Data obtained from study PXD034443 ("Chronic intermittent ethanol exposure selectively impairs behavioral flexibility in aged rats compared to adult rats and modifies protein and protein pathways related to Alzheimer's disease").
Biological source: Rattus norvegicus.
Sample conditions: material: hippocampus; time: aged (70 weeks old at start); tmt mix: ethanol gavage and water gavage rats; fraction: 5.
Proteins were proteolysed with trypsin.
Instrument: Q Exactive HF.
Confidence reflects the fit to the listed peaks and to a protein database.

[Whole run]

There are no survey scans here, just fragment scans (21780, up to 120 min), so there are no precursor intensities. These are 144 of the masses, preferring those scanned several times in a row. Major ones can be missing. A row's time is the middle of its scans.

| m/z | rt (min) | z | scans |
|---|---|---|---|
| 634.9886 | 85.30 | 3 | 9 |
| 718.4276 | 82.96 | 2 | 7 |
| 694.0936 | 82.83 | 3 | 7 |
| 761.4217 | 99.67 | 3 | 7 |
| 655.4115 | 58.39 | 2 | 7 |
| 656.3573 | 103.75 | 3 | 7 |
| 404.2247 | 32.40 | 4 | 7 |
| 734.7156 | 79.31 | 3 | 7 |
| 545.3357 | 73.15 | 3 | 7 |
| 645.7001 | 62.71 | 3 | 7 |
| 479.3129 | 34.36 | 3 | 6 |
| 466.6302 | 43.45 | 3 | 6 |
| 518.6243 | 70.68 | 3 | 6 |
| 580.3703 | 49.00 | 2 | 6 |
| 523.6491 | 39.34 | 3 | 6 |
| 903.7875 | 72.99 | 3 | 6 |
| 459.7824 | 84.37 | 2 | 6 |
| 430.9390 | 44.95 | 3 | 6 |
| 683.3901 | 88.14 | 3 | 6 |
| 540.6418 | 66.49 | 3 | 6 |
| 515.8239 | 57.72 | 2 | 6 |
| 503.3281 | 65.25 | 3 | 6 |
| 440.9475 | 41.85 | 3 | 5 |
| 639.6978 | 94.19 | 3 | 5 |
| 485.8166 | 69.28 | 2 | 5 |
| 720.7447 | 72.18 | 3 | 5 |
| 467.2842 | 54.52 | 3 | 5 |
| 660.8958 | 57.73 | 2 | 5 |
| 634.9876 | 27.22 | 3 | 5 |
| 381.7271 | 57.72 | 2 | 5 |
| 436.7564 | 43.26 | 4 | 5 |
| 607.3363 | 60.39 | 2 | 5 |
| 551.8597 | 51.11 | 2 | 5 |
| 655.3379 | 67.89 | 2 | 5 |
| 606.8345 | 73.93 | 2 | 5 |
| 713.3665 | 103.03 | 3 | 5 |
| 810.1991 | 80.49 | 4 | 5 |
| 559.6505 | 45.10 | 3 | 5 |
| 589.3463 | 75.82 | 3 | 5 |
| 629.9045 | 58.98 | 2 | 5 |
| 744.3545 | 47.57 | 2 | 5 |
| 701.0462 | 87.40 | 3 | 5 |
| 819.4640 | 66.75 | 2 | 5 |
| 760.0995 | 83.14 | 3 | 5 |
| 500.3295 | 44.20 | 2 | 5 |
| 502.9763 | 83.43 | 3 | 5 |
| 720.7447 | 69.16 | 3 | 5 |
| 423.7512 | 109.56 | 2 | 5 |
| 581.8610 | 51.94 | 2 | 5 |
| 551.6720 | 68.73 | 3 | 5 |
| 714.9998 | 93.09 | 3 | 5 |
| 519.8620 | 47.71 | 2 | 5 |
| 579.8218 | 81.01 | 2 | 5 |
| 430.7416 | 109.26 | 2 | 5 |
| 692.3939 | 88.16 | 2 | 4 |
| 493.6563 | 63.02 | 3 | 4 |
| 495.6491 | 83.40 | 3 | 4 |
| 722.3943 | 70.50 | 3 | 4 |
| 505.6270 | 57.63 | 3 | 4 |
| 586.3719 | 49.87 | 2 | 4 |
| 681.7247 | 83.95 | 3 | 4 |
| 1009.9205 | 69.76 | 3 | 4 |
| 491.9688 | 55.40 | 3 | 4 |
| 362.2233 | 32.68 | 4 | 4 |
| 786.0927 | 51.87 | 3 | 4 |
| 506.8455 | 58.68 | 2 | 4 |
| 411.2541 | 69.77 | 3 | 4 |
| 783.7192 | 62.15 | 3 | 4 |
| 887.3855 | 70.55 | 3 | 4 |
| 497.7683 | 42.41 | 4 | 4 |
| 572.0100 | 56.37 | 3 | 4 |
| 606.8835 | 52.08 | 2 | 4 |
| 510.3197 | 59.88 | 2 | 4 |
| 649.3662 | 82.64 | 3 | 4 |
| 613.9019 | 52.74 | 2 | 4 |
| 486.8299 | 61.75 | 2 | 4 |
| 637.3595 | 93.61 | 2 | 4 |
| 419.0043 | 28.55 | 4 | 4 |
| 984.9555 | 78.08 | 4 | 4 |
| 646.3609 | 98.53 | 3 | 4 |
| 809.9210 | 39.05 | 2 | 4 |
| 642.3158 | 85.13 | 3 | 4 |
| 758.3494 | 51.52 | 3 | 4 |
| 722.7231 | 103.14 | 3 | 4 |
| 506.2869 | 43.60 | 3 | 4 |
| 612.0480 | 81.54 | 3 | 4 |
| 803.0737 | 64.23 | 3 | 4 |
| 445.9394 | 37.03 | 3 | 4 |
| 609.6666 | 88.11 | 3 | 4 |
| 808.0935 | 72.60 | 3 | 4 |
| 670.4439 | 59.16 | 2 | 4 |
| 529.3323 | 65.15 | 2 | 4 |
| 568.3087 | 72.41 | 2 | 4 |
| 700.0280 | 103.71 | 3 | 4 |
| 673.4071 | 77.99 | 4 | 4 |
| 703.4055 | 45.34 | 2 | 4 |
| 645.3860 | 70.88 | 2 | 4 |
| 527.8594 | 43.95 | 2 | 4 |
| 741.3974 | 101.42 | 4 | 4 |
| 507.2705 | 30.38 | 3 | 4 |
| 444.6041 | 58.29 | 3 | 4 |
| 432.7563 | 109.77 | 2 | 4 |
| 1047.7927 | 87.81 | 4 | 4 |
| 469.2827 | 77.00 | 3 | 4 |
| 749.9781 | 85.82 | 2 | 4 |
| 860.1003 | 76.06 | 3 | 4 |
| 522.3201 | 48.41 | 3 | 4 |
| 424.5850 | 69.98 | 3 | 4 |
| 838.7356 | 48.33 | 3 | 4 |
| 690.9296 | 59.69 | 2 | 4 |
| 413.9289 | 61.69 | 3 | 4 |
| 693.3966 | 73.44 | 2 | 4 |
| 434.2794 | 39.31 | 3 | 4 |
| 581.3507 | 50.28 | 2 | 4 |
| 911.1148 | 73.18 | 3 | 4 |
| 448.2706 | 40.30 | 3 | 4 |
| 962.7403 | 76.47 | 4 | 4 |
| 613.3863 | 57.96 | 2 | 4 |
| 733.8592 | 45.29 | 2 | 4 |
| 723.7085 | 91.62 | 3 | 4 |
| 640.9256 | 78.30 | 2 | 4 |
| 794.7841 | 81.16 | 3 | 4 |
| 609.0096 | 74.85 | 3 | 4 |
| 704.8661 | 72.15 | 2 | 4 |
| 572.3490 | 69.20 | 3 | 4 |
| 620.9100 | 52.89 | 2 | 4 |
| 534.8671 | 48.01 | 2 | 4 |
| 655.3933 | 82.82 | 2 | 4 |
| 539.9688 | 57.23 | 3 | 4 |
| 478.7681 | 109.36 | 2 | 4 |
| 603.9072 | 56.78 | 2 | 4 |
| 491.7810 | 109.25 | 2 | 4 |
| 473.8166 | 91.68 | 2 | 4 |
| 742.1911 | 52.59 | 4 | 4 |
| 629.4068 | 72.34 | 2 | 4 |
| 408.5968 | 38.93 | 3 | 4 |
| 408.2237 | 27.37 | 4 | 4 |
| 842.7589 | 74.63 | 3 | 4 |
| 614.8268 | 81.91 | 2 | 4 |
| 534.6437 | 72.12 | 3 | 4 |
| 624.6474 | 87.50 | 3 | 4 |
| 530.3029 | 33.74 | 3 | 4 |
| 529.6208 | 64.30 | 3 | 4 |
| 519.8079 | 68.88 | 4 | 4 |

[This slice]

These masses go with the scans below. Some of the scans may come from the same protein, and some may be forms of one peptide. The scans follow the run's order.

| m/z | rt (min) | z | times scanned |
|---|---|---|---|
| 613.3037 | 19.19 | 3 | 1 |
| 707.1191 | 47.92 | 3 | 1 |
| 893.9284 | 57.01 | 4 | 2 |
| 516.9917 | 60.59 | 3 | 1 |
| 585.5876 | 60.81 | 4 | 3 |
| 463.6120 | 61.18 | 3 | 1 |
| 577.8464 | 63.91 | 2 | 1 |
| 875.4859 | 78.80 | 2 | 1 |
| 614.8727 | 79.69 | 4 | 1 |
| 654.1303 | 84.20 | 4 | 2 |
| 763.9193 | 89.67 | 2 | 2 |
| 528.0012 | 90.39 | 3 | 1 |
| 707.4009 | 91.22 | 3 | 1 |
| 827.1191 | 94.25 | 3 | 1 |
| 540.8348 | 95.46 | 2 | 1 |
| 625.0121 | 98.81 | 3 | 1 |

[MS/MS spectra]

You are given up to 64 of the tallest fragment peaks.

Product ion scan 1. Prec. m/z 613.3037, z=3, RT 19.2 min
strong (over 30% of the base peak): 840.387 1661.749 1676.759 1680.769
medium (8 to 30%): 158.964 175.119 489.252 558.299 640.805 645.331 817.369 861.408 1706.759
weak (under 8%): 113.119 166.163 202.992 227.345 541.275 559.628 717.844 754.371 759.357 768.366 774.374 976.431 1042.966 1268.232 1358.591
Hits:
1. [+304.2071]-SAGGREDSESPGTQR (99%)
Protein: Jupiter microtubule associated homolog 1 (Jpt1, Q6AXU6)
Explained peaks:
489.25	b7++
861.41	y8
175.12	y1
640.81	b10++
558.30	y5
645.33	y6
768.37	b13++
774.37	y7
1358.59	y13-NH3
759.36	b13-H2O++
541.28	y5-NH3
717.84	b12++
976.43	y9

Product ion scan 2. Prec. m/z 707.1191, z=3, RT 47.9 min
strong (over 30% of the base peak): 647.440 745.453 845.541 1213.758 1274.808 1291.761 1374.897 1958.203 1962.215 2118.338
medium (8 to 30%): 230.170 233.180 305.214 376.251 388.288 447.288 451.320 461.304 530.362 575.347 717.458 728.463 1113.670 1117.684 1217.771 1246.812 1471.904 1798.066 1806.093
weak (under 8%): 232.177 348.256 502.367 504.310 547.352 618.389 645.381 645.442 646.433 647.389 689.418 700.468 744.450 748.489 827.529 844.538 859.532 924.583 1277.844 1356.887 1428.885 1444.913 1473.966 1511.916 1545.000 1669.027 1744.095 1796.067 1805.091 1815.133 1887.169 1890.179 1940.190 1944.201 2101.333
Hits:
1. [+304.2071]-AAGAAVPK[+304.2071]PTPVK[+304.2071] (99%)
Protein: Nucleolar and coiled-body phosphoprotein 1 (Nolc1, P41777)
Explained peaks:
1374.90	y7
745.45	b6
845.54	y5
647.44	y3
1274.81	b8
575.35	b4
451.32	y1
376.25	b1
530.36	int(PK[+304.2071])
305.21	cleaved tag
728.46	int(PK[+304.2071]PT)
1246.81	a8
447.29	b2
717.46	a6
827.53	y5-H2O
748.49	y4
1669.03	b12
1473.97	y8
504.31	b3
1277.84	y6
924.58	int(PK[+304.2071]PTPV)
502.37	int(PK[+304.2071]-CO)
1356.89	y7-H2O
348.26	a1
1744.10	y12
700.47	int(AVPK[+304.2071])
547.35	a4
1545.00	y9

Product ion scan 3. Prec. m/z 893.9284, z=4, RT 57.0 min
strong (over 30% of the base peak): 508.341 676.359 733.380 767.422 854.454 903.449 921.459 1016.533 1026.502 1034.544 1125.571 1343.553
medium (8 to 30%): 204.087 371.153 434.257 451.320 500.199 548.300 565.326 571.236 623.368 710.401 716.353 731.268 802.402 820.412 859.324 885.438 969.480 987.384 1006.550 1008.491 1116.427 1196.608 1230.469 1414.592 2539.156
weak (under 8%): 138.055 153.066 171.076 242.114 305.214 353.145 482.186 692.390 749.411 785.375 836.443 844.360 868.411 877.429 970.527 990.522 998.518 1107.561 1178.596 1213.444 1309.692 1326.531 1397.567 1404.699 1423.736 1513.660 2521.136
Hits:
1. [+304.2071]-ENQGSTLPGSEEAC[+57.0215]QQENLAVGDSGSDGK[+304.2071] (99%)
Protein: N-terminal amino-acid N(alpha)-acetyltransferase NatA (Txnl4a, A0A0G2K7P4)
Explained peaks:
1034.54	b7
903.45	b6-H2O
1026.50	y8
921.46	b6
733.38	b4
508.34	y2
1125.57	y9
1016.53	b7-H2O
767.42	y5
676.36	b3
854.45	y6
623.37	y3
1196.61	y10
710.40	y4
802.40	b5-H2O
820.41	b5
1008.49	y8-H2O
548.30	b2
500.20	int(PGSEE)
2539.16	y22
1006.55	a7
451.32	y1
969.48	y7
571.24	int(PGSEEA)
716.35	b4-NH3
434.26	b1
371.15	int(PGSE)
1107.56	y9-H2O
2521.14	y22-H2O
836.44	y6-H2O
305.21	cleaved tag
749.41	y5-H2O
1423.74	y12
1309.69	y11
1178.60	y10-H2O
1404.70	b11
692.39	y4-H2O
242.11	int(PGS)

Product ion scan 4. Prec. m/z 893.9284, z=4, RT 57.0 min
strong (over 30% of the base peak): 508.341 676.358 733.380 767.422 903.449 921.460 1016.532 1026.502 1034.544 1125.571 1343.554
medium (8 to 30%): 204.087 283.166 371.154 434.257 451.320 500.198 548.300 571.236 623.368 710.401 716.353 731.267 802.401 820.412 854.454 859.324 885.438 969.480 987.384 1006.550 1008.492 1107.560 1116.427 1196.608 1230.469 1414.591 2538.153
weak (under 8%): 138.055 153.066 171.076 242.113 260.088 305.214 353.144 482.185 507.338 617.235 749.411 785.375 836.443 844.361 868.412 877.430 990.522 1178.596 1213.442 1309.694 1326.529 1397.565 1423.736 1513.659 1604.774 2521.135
The same precursor as scan 3 and at about the same time. Shared peaks include scan 3's y5, y6, y7, y8, y9, y10, y11 and y12.
Hits:
1. [+304.2071]-ENQGSTLPGSEEAC[+57.0215]QQENLAVGDSGSDGK[+304.2071] (99%)
Protein: N-terminal amino-acid N(alpha)-acetyltransferase NatA (Txnl4a, A0A0G2K7P4)
Explained peaks:
1034.54	b7
1026.50	y8
903.45	b6-H2O
921.46	b6
733.38	b4
508.34	y2
1016.53	b7-H2O
1125.57	y9
676.36	b3
767.42	y5
623.37	y3
1196.61	y10
854.45	y6
802.40	b5-H2O
820.41	b5
710.40	y4
1008.49	y8-H2O
548.30	b2
500.20	int(PGSEE)
1006.55	a7
969.48	y7
451.32	y1
571.24	int(PGSEEA)
716.35	b4-NH3
434.26	b1
371.15	int(PGSE)
1107.56	y9-H2O
836.44	y6-H2O
2521.14	y22-H2O
1423.74	y12
1309.69	y11
305.21	cleaved tag
749.41	y5-H2O
1604.77	b13
242.11	int(PGS)
1178.60	y10-H2O
260.09	int(GDS)

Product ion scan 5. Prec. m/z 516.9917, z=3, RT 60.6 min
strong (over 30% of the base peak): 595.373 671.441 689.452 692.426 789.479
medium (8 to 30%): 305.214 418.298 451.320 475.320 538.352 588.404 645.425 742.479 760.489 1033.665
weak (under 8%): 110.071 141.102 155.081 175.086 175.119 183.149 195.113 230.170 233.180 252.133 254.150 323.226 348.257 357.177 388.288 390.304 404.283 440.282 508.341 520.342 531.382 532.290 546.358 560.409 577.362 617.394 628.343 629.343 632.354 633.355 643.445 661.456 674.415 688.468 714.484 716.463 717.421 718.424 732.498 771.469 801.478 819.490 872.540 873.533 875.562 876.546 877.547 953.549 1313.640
Hits:
1. [+304.2071]-LGLTAPPGSK[+304.2071] (99%)
Protein: SH3 domain-binding glutamic acid-rich-like protein 1 (Sh3bgrl, A0A8I6GHH3)
Explained peaks:
692.43	y4
789.48	y5
689.45	b4
671.44	b4-H2O
595.37	y3
760.49	b5
418.30	b1
475.32	b2
588.40	b3
742.48	b5-H2O
538.35	y2
451.32	y1
305.21	cleaved tag
674.42	y4-H2O
560.41	a3
732.50	a5
390.30	a1
155.08	int(PG)
661.46	a4
771.47	y5-H2O
577.36	y3-H2O
195.11	int(PP)
252.13	int(PPG)
520.34	y2-H2O

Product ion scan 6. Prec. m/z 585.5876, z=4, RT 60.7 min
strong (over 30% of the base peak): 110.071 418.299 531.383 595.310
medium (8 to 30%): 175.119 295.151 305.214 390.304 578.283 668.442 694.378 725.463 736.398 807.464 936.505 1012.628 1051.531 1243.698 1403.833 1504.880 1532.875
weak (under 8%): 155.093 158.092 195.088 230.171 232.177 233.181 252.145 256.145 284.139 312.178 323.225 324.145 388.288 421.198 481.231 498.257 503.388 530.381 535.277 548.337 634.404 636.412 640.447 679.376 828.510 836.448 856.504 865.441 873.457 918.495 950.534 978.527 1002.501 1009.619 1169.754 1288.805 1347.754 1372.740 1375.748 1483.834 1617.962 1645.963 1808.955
Hits:
1. [+304.2071]-LLHGMK[+304.2071]DEIVPWHR (99%)
Protein: Palmitoyl-protein thioesterase ABHD10, mitochondrial (Abhd10, Q5I0K5)
Explained peaks:
110.07	immonium H
531.38	b2
595.31	y4
418.30	b1
1403.83	b7
725.46	b4
175.12	y1
668.44	b3
1532.88	b8
694.38	y5
936.51	y7
305.21	cleaved tag
578.28	y4-NH3
736.40	int(GMK[+304.2071]D)
807.46	y6
1051.53	y8
295.15	y2-NH3
390.30	a1
1504.88	a8
836.45	y11++
498.26	y3
312.18	y2
503.39	a2
640.45	a3
1288.81	b6
421.20	int(PWH)
856.50	b5
1483.83	y9
918.50	y7-H2O
195.09	int(HG)
1617.96	a9
481.23	y3-NH3
679.38	int(MK[+304.2071]D)
256.15	int(PW-CO)
158.09	y1-NH3
1645.96	b9
284.14	int(PW)
828.51	a5
1808.96	y12
548.34	int(K[+304.2071]D)
324.15	int(WH)

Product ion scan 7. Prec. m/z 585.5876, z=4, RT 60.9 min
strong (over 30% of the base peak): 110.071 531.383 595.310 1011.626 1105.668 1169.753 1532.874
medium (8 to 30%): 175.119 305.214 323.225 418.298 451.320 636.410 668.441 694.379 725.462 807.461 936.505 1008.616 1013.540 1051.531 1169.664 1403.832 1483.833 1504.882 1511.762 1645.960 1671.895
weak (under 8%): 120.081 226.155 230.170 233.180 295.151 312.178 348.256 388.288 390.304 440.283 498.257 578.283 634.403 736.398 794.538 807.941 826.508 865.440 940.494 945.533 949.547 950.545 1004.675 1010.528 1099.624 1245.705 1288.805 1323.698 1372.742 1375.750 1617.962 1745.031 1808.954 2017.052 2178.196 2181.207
The same precursor as scan 6 and at about the same time. Shared peaks include scan 6's y3, y4, y5, y6, y7, y8, y9 and y12.
Hits:
1. [+304.2071]-LLHGMK[+304.2071]DEIVPWHR (99%)
Protein: Palmitoyl-protein thioesterase ABHD10, mitochondrial (Abhd10, Q5I0K5)
Explained peaks:
110.07	immonium H
595.31	y4
1532.87	b8
531.38	b2
1671.90	y11
1403.83	b7
418.30	b1
725.46	b4
175.12	y1
668.44	b3
694.38	y5
305.21	cleaved tag
936.51	y7
1504.88	a8
1645.96	b9
807.46	y6
1483.83	y9
1051.53	y8
1617.96	a9
1808.95	y12
736.40	int(GMK[+304.2071]D)
578.28	y4-NH3
1288.81	b6
1745.03	b10
498.26	y3
295.15	y2-NH3
807.94	y10++
390.30	a1
312.18	y2

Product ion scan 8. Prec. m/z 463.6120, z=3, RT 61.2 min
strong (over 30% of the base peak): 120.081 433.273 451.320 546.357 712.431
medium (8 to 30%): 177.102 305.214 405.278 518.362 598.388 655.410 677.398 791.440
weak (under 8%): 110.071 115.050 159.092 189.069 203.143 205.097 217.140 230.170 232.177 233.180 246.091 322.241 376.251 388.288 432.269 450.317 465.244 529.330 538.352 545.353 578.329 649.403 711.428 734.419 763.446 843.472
Hits:
1. [+304.2071]-QIMGGFK[+304.2071] (99%)
Protein: Protein kinase C and casein kinase substrate in neurons protein 1 (Pacsin1, Q9Z0W5)
Explained peaks:
433.27	b1
546.36	b2
451.32	y1
120.08	immonium F
712.43	y4
598.39	y2
518.36	a2
791.44	b5
177.10	int(GF-CO)
405.28	a1
677.40	b3
305.21	cleaved tag
655.41	y3
734.42	b4
843.47	y5
189.07	int(MG)
246.09	int(MGG)
763.45	a5
649.40	a3
529.33	b2-NH3
115.05	int(GG)
205.10	int(GF)

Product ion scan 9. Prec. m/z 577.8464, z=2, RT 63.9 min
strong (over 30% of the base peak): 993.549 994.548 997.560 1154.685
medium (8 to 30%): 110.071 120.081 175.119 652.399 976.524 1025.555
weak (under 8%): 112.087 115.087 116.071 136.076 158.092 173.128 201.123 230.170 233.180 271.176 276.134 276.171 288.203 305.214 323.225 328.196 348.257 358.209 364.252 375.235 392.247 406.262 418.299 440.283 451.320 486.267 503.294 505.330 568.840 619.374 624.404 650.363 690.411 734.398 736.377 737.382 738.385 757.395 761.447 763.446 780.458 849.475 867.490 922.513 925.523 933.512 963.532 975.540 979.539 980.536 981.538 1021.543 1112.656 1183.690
Hits:
1. [+304.2071]-SLFQSLR (95%)
2. [+304.2071]-SIFQSLR (5%)
Mass alone cannot separate the I and L versions.
Protein: Rab3 GTPase-activating protein non-catalytic subunit (Rab3gap2, Q5U1Z0)
Explained peaks for the first candidate:
1154.69	precursor
175.12	y1
120.08	immonium F
652.40	b3
505.33	b2
849.48	b5-H2O
780.46	b4
867.49	b5
158.09	y1-NH3
305.21	cleaved tag
392.25	b1
763.45	y6
271.18	y2-NH3
650.36	y5
358.21	y3-NH3
112.09	immonium R-NH3
568.84	precursor-H2O++
288.20	y2
375.24	y3
503.29	y4
624.40	a3
486.27	y4-NH3
364.25	a1

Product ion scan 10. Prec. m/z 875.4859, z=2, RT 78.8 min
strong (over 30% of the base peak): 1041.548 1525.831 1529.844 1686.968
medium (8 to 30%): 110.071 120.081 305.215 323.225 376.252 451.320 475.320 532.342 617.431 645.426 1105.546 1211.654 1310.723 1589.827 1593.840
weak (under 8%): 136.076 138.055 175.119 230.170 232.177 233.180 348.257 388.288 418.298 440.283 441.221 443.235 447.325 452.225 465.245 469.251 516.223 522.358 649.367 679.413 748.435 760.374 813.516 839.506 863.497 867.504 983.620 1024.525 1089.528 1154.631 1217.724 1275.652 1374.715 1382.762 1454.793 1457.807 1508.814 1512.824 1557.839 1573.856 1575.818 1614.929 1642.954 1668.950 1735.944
Hits:
1. [+304.2071]-AVGIPALGFSPM[+15.9949]NR (99%)
Protein: Aminoacylase-1A (Acy1a, Q6AYS7) (or a close relative)
Explained peaks:
1041.55	y10-CH4SO
645.43	b4
532.34	b3
376.25	b1
1211.65	y12-CH4SO
1105.55	y10
1310.72	y13-CH4SO
617.43	a4
120.08	immonium F
475.32	b2
305.22	cleaved tag
348.26	a1
1557.84	b13-H2O
760.37	y7-CH4SO
175.12	y1
813.52	b6
1275.65	y12
1374.72	y13
447.33	a2
1154.63	y11-CH4SO
1217.72	b10
469.25	y4-CH4SO
983.62	b8
516.22	y4-NH3

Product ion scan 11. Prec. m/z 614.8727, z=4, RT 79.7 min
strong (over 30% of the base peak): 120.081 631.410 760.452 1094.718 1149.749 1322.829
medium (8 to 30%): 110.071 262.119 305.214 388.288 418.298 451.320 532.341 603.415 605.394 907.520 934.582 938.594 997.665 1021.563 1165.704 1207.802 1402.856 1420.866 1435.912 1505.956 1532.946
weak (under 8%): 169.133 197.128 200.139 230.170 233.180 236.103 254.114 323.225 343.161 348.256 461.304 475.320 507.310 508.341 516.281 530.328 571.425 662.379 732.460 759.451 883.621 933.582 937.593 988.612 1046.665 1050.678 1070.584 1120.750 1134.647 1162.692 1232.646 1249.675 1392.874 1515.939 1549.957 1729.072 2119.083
Hits:
1. [+304.2071]-LGGVEFNIDLPNK[+304.2071]K[+304.2071] (99%)
Protein: Copper transport protein ATOX1 (Atox1, Q9WUC4)
Explained peaks:
1094.72	y4
760.45	b5
120.08	immonium F
631.41	b4
1322.83	y6
532.34	b3
1021.56	b7
1207.80	y5
451.32	y1
907.52	b6
997.67	y3
305.21	cleaved tag
262.12	int(FN)
418.30	b1
1435.91	y7
603.42	a4
732.46	a5
1249.68	b9
883.62	y2
1232.65	b9-NH3
1134.65	b8
1549.96	y8
475.32	b2
343.16	int(NID)

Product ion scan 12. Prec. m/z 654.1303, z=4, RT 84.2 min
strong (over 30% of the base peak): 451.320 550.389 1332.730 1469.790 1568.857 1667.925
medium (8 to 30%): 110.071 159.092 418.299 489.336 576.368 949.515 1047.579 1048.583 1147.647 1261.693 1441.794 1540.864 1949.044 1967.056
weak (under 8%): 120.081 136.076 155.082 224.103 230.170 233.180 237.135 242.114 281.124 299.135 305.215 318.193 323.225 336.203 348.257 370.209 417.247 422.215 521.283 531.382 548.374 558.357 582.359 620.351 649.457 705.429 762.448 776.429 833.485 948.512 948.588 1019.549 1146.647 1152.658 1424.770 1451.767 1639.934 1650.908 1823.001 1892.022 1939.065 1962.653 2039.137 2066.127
Hits:
1. [+304.2071]-IASWADVVNAHVVPGSGVVK[+304.2071] (99%)
Protein: Uridine 5'-monophosphate synthase (Umps, A0ABK0M2N2)
Explained peaks:
451.32	y1
550.39	y2
110.07	immonium H
576.37	b3
1048.58	b7 iso1
418.30	b1
489.34	b2
159.09	immonium W
1047.58	b7
948.51	b6
305.22	cleaved tag
299.14	int(PGSG)
762.45	b4
1451.77	b11-NH3
422.22	int(VNAH)
1146.65	b8
558.36	b3-H2O
548.37	a3
242.11	int(PGS)
336.20	int(HVV)
649.46	y3
224.10	int(PGS-H2O)
833.49	b5

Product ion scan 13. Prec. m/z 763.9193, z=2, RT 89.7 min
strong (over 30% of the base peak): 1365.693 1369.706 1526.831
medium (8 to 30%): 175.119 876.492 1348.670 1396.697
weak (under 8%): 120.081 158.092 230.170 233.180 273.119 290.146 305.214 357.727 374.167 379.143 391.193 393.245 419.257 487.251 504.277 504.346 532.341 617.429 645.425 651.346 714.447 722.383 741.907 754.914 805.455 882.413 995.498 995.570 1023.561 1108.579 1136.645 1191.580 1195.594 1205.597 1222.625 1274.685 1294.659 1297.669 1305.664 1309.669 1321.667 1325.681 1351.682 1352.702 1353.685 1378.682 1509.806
Hits:
1. [+304.2071]-NLIC[+57.0215]AFLTDR (99%)
Protein: Rho-associated protein kinase 2 (Rock2, Q62868) (or a close relative)
Explained peaks:
1526.83	precursor
175.12	y1
876.49	b5
645.43	b3
532.34	b2
1023.56	b6
882.41	y7
419.26	b1
1108.58	y9
995.50	y8
805.46	b4
120.08	immonium F
722.38	y6
504.35	a2
374.17	y3-NH3
379.14	int(C[+57.0215]AF)
273.12	y2-NH3
504.28	y4
1136.65	b7
158.09	y1-NH3
305.21	cleaved tag
651.35	y5
754.91	precursor-H2O++
391.19	y3
995.57	a6
290.15	y2
617.43	a3
487.25	y4-NH3

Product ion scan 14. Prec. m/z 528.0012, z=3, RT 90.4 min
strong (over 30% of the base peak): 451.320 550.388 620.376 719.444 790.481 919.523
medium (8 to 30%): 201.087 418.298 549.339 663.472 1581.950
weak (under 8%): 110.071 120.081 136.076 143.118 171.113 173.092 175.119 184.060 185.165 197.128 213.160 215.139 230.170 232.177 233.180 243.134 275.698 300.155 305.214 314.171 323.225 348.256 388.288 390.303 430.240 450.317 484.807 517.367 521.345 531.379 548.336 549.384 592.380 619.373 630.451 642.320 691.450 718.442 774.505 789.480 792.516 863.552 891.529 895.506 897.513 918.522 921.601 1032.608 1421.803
Hits:
1. [+304.2071]-LMAVAELVK[+304.2071] (99%)
Protein: CWF19-like protein 1 (Cwf19l1, A6JHE9)
Explained peaks:
620.38	b3
451.32	y1
719.44	b4
550.39	y2
919.52	b6
790.48	b5
549.34	b2
663.47	y3
201.09	int(AE)
418.30	b1
691.45	a4
305.21	cleaved tag
792.52	y4
185.17	int(LV-CO)
891.53	a6
592.38	a3
863.55	y5
215.14	int(EL-CO)
1032.61	b7
390.30	a1
173.09	int(AE-CO)
171.11	int(AV)
774.51	y4-H2O
143.12	int(AV-CO)
314.17	int(AEL)
243.13	int(EL)
300.16	int(VAE)
275.70	y2++
213.16	int(LV)
521.35	a2

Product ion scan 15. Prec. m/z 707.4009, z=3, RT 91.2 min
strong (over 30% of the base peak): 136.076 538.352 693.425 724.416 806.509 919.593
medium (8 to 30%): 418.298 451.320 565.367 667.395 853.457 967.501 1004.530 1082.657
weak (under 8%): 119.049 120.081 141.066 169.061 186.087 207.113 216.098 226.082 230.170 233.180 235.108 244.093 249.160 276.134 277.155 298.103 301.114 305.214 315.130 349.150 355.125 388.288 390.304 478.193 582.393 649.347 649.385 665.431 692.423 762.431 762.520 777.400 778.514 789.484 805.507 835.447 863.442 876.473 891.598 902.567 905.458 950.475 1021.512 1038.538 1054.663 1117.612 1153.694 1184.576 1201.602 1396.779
Hits:
1. [+304.2071]-IFQILYANEGESK[+304.2071] (99%)
Protein: Rho-associated protein kinase 2 (Rock2, Q62868)
Explained peaks:
693.43	b3
806.51	b4
919.59	b5
724.42	y4
538.35	y2
136.08	immonium Y
565.37	b2
418.30	b1
451.32	y1
967.50	y6
1082.66	b6
853.46	y5
667.40	y3
778.51	a4
1038.54	y7
244.09	int(NE)
120.08	immonium F
665.43	a3
1153.69	b7
1021.51	y7-NH3
1396.78	b9
305.21	cleaved tag
835.45	y5-H2O
950.48	y6-NH3
1201.60	y8
390.30	a1
226.08	int(NE-H2O)
1184.58	y8-NH3
186.09	int(AN)
276.13	int(FQ)
891.60	a5
349.15	int(YAN)
277.16	int(LY)
207.11	int(YA-CO)
235.11	int(YA)
315.13	int(ANE)
249.16	int(LY-CO)
1054.66	a6
478.19	int(YANE)
216.10	int(NE-CO)
301.11	int(NEG)
902.57	b5-NH3
649.39	y3-H2O
789.48	b4-NH3

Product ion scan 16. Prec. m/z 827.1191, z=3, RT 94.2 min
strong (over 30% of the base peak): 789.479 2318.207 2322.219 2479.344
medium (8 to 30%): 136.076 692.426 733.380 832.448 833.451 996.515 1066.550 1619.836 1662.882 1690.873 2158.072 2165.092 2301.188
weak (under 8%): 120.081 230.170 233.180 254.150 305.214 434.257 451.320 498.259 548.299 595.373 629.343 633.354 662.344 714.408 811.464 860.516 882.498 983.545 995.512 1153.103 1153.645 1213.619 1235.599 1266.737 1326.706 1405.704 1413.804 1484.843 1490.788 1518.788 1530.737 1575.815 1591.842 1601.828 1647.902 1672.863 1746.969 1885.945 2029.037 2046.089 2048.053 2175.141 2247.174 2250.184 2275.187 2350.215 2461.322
Hits: no reliable match

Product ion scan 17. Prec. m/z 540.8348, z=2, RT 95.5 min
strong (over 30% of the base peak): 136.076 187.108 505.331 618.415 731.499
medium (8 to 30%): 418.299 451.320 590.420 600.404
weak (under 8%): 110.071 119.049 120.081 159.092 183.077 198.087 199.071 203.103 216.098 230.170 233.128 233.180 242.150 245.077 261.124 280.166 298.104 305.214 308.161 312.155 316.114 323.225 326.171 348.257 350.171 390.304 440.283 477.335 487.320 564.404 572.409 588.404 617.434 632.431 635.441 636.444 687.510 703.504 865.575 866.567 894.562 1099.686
Hits:
1. [+304.2071]-LSILYPA (90%)
Protein: Rab3 GTPase-activating protein non-catalytic subunit (Rab3gap2, Q5U1Z0) (or a close relative)
Explained peaks:
187.11	y2
731.50	b4
618.42	b3
136.08	immonium Y
505.33	b2
418.30	b1
600.40	b3-H2O
590.42	a3
703.50	a4
894.56	b5
487.32	b2-H2O
866.57	a5
305.21	cleaved tag
390.30	a1
350.17	y3
233.13	int(YP-CO)
261.12	int(YP)
477.34	a2

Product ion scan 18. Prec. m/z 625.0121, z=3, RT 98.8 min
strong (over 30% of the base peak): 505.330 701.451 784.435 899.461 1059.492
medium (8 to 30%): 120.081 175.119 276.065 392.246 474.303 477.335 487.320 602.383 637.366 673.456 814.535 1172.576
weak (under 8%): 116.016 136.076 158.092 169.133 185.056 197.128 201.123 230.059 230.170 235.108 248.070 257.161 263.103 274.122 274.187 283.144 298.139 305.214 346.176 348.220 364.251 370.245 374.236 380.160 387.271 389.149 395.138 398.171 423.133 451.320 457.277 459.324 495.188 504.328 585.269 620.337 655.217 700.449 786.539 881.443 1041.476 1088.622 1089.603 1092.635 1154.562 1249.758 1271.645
Hits:
1. [+304.2071]-SIPVIC[+57.0215]DFYSLVR (99%)
Protein: Inactive hydroxysteroid dehydrogenase-like protein 1 (Hsdl1, Q4V8B7)
Explained peaks:
505.33	b2
701.45	b4
1059.49	y8
784.44	y6
899.46	y7
1172.58	y9
637.37	y5
392.25	b1
673.46	a4
602.38	b3
474.30	y4
814.54	b5
175.12	y1
276.07	int(C[+57.0215]D)
477.34	a2
120.08	immonium F
487.32	b2-H2O
1041.48	y8-H2O
423.13	int(C[+57.0215]DF)
169.13	int(PV-CO)
136.08	immonium Y
274.19	y2
197.13	int(PV)
389.15	int(IC[+57.0215]D)
257.16	y2-NH3
387.27	y3
1271.65	y10
786.54	a5
1154.56	y9-H2O
881.44	y7-H2O
305.21	cleaved tag
274.12	int(IC[+57.0215])
235.11	int(DF-CO)
364.25	a1
263.10	int(DF)
585.27	int(PVIC[+57.0215]D)
158.09	y1-NH3
457.28	y4-NH3
398.17	int(FYS)
201.12	int(SL)
380.16	int(FYS-H2O)
248.07	int(C[+57.0215]D-CO)
620.34	y5-NH3
370.25	y3-NH3

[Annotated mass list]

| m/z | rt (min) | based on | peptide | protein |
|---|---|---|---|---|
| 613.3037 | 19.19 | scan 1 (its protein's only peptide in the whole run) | [+304.2071]-SAGGREDSESPGTQR | Jpt1 (rests on one peptide) |
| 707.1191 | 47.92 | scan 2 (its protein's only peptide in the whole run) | [+304.2071]-AAGAAVPK[+304.2071]PTPVK[+304.2071] | Nolc1 (rests on one peptide) |
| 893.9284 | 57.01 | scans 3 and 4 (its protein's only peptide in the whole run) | [+304.2071]-ENQGSTLPGSEEAC[+57.0215]QQENLAVGDSGSDGK[+304.2071] | Txnl4a (rests on one peptide) |
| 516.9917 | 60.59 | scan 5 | [+304.2071]-LGLTAPPGSK[+304.2071] | Sh3bgrl |
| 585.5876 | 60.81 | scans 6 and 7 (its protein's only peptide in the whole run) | [+304.2071]-LLHGMK[+304.2071]DEIVPWHR | Abhd10 (rests on one peptide) |
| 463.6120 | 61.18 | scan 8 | [+304.2071]-QIMGGFK[+304.2071] | Pacsin1 |
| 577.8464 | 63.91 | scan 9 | [+304.2071]-SLFQSLR | Rab3gap2 |
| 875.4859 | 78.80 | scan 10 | [+304.2071]-AVGIPALGFSPM[+15.9949]NR | Acy1a (or a close relative) |
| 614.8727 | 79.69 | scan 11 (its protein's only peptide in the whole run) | [+304.2071]-LGGVEFNIDLPNK[+304.2071]K[+304.2071] | Atox1 (rests on one peptide) |
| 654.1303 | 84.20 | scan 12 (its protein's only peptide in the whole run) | [+304.2071]-IASWADVVNAHVVPGSGVVK[+304.2071] | Umps (rests on one peptide) |
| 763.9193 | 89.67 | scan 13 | [+304.2071]-NLIC[+57.0215]AFLTDR | Rock2 (or a close relative) |
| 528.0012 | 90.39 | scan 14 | [+304.2071]-LMAVAELVK[+304.2071] | Cwf19l1 |
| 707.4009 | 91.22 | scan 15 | [+304.2071]-IFQILYANEGESK[+304.2071] | Rock2 |
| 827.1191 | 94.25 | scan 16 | unlabelled | - |
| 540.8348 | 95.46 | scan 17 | [+304.2071]-LSILYPA | Rab3gap2 (or a close relative) |
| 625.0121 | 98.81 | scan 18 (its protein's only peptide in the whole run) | [+304.2071]-SIPVIC[+57.0215]DFYSLVR | Hsdl1 (rests on one peptide) |

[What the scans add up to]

- Scans 9 and 17: 2 peptides of Rab3 GTPase-activating protein non-catalytic subunit (Rab3gap2, Q5U1Z0). These scans cover residues 206-212 and 221-227 of its 1386 residues. 1 of the peptides could also come from a close relative.
- Scans 13 and 15: 2 peptides of Rho-associated protein kinase 2 (Rock2, Q62868). These scans cover residues 327-336 and 1227-1239 of its 1388 residues. 1 of the peptides could also come from a close relative.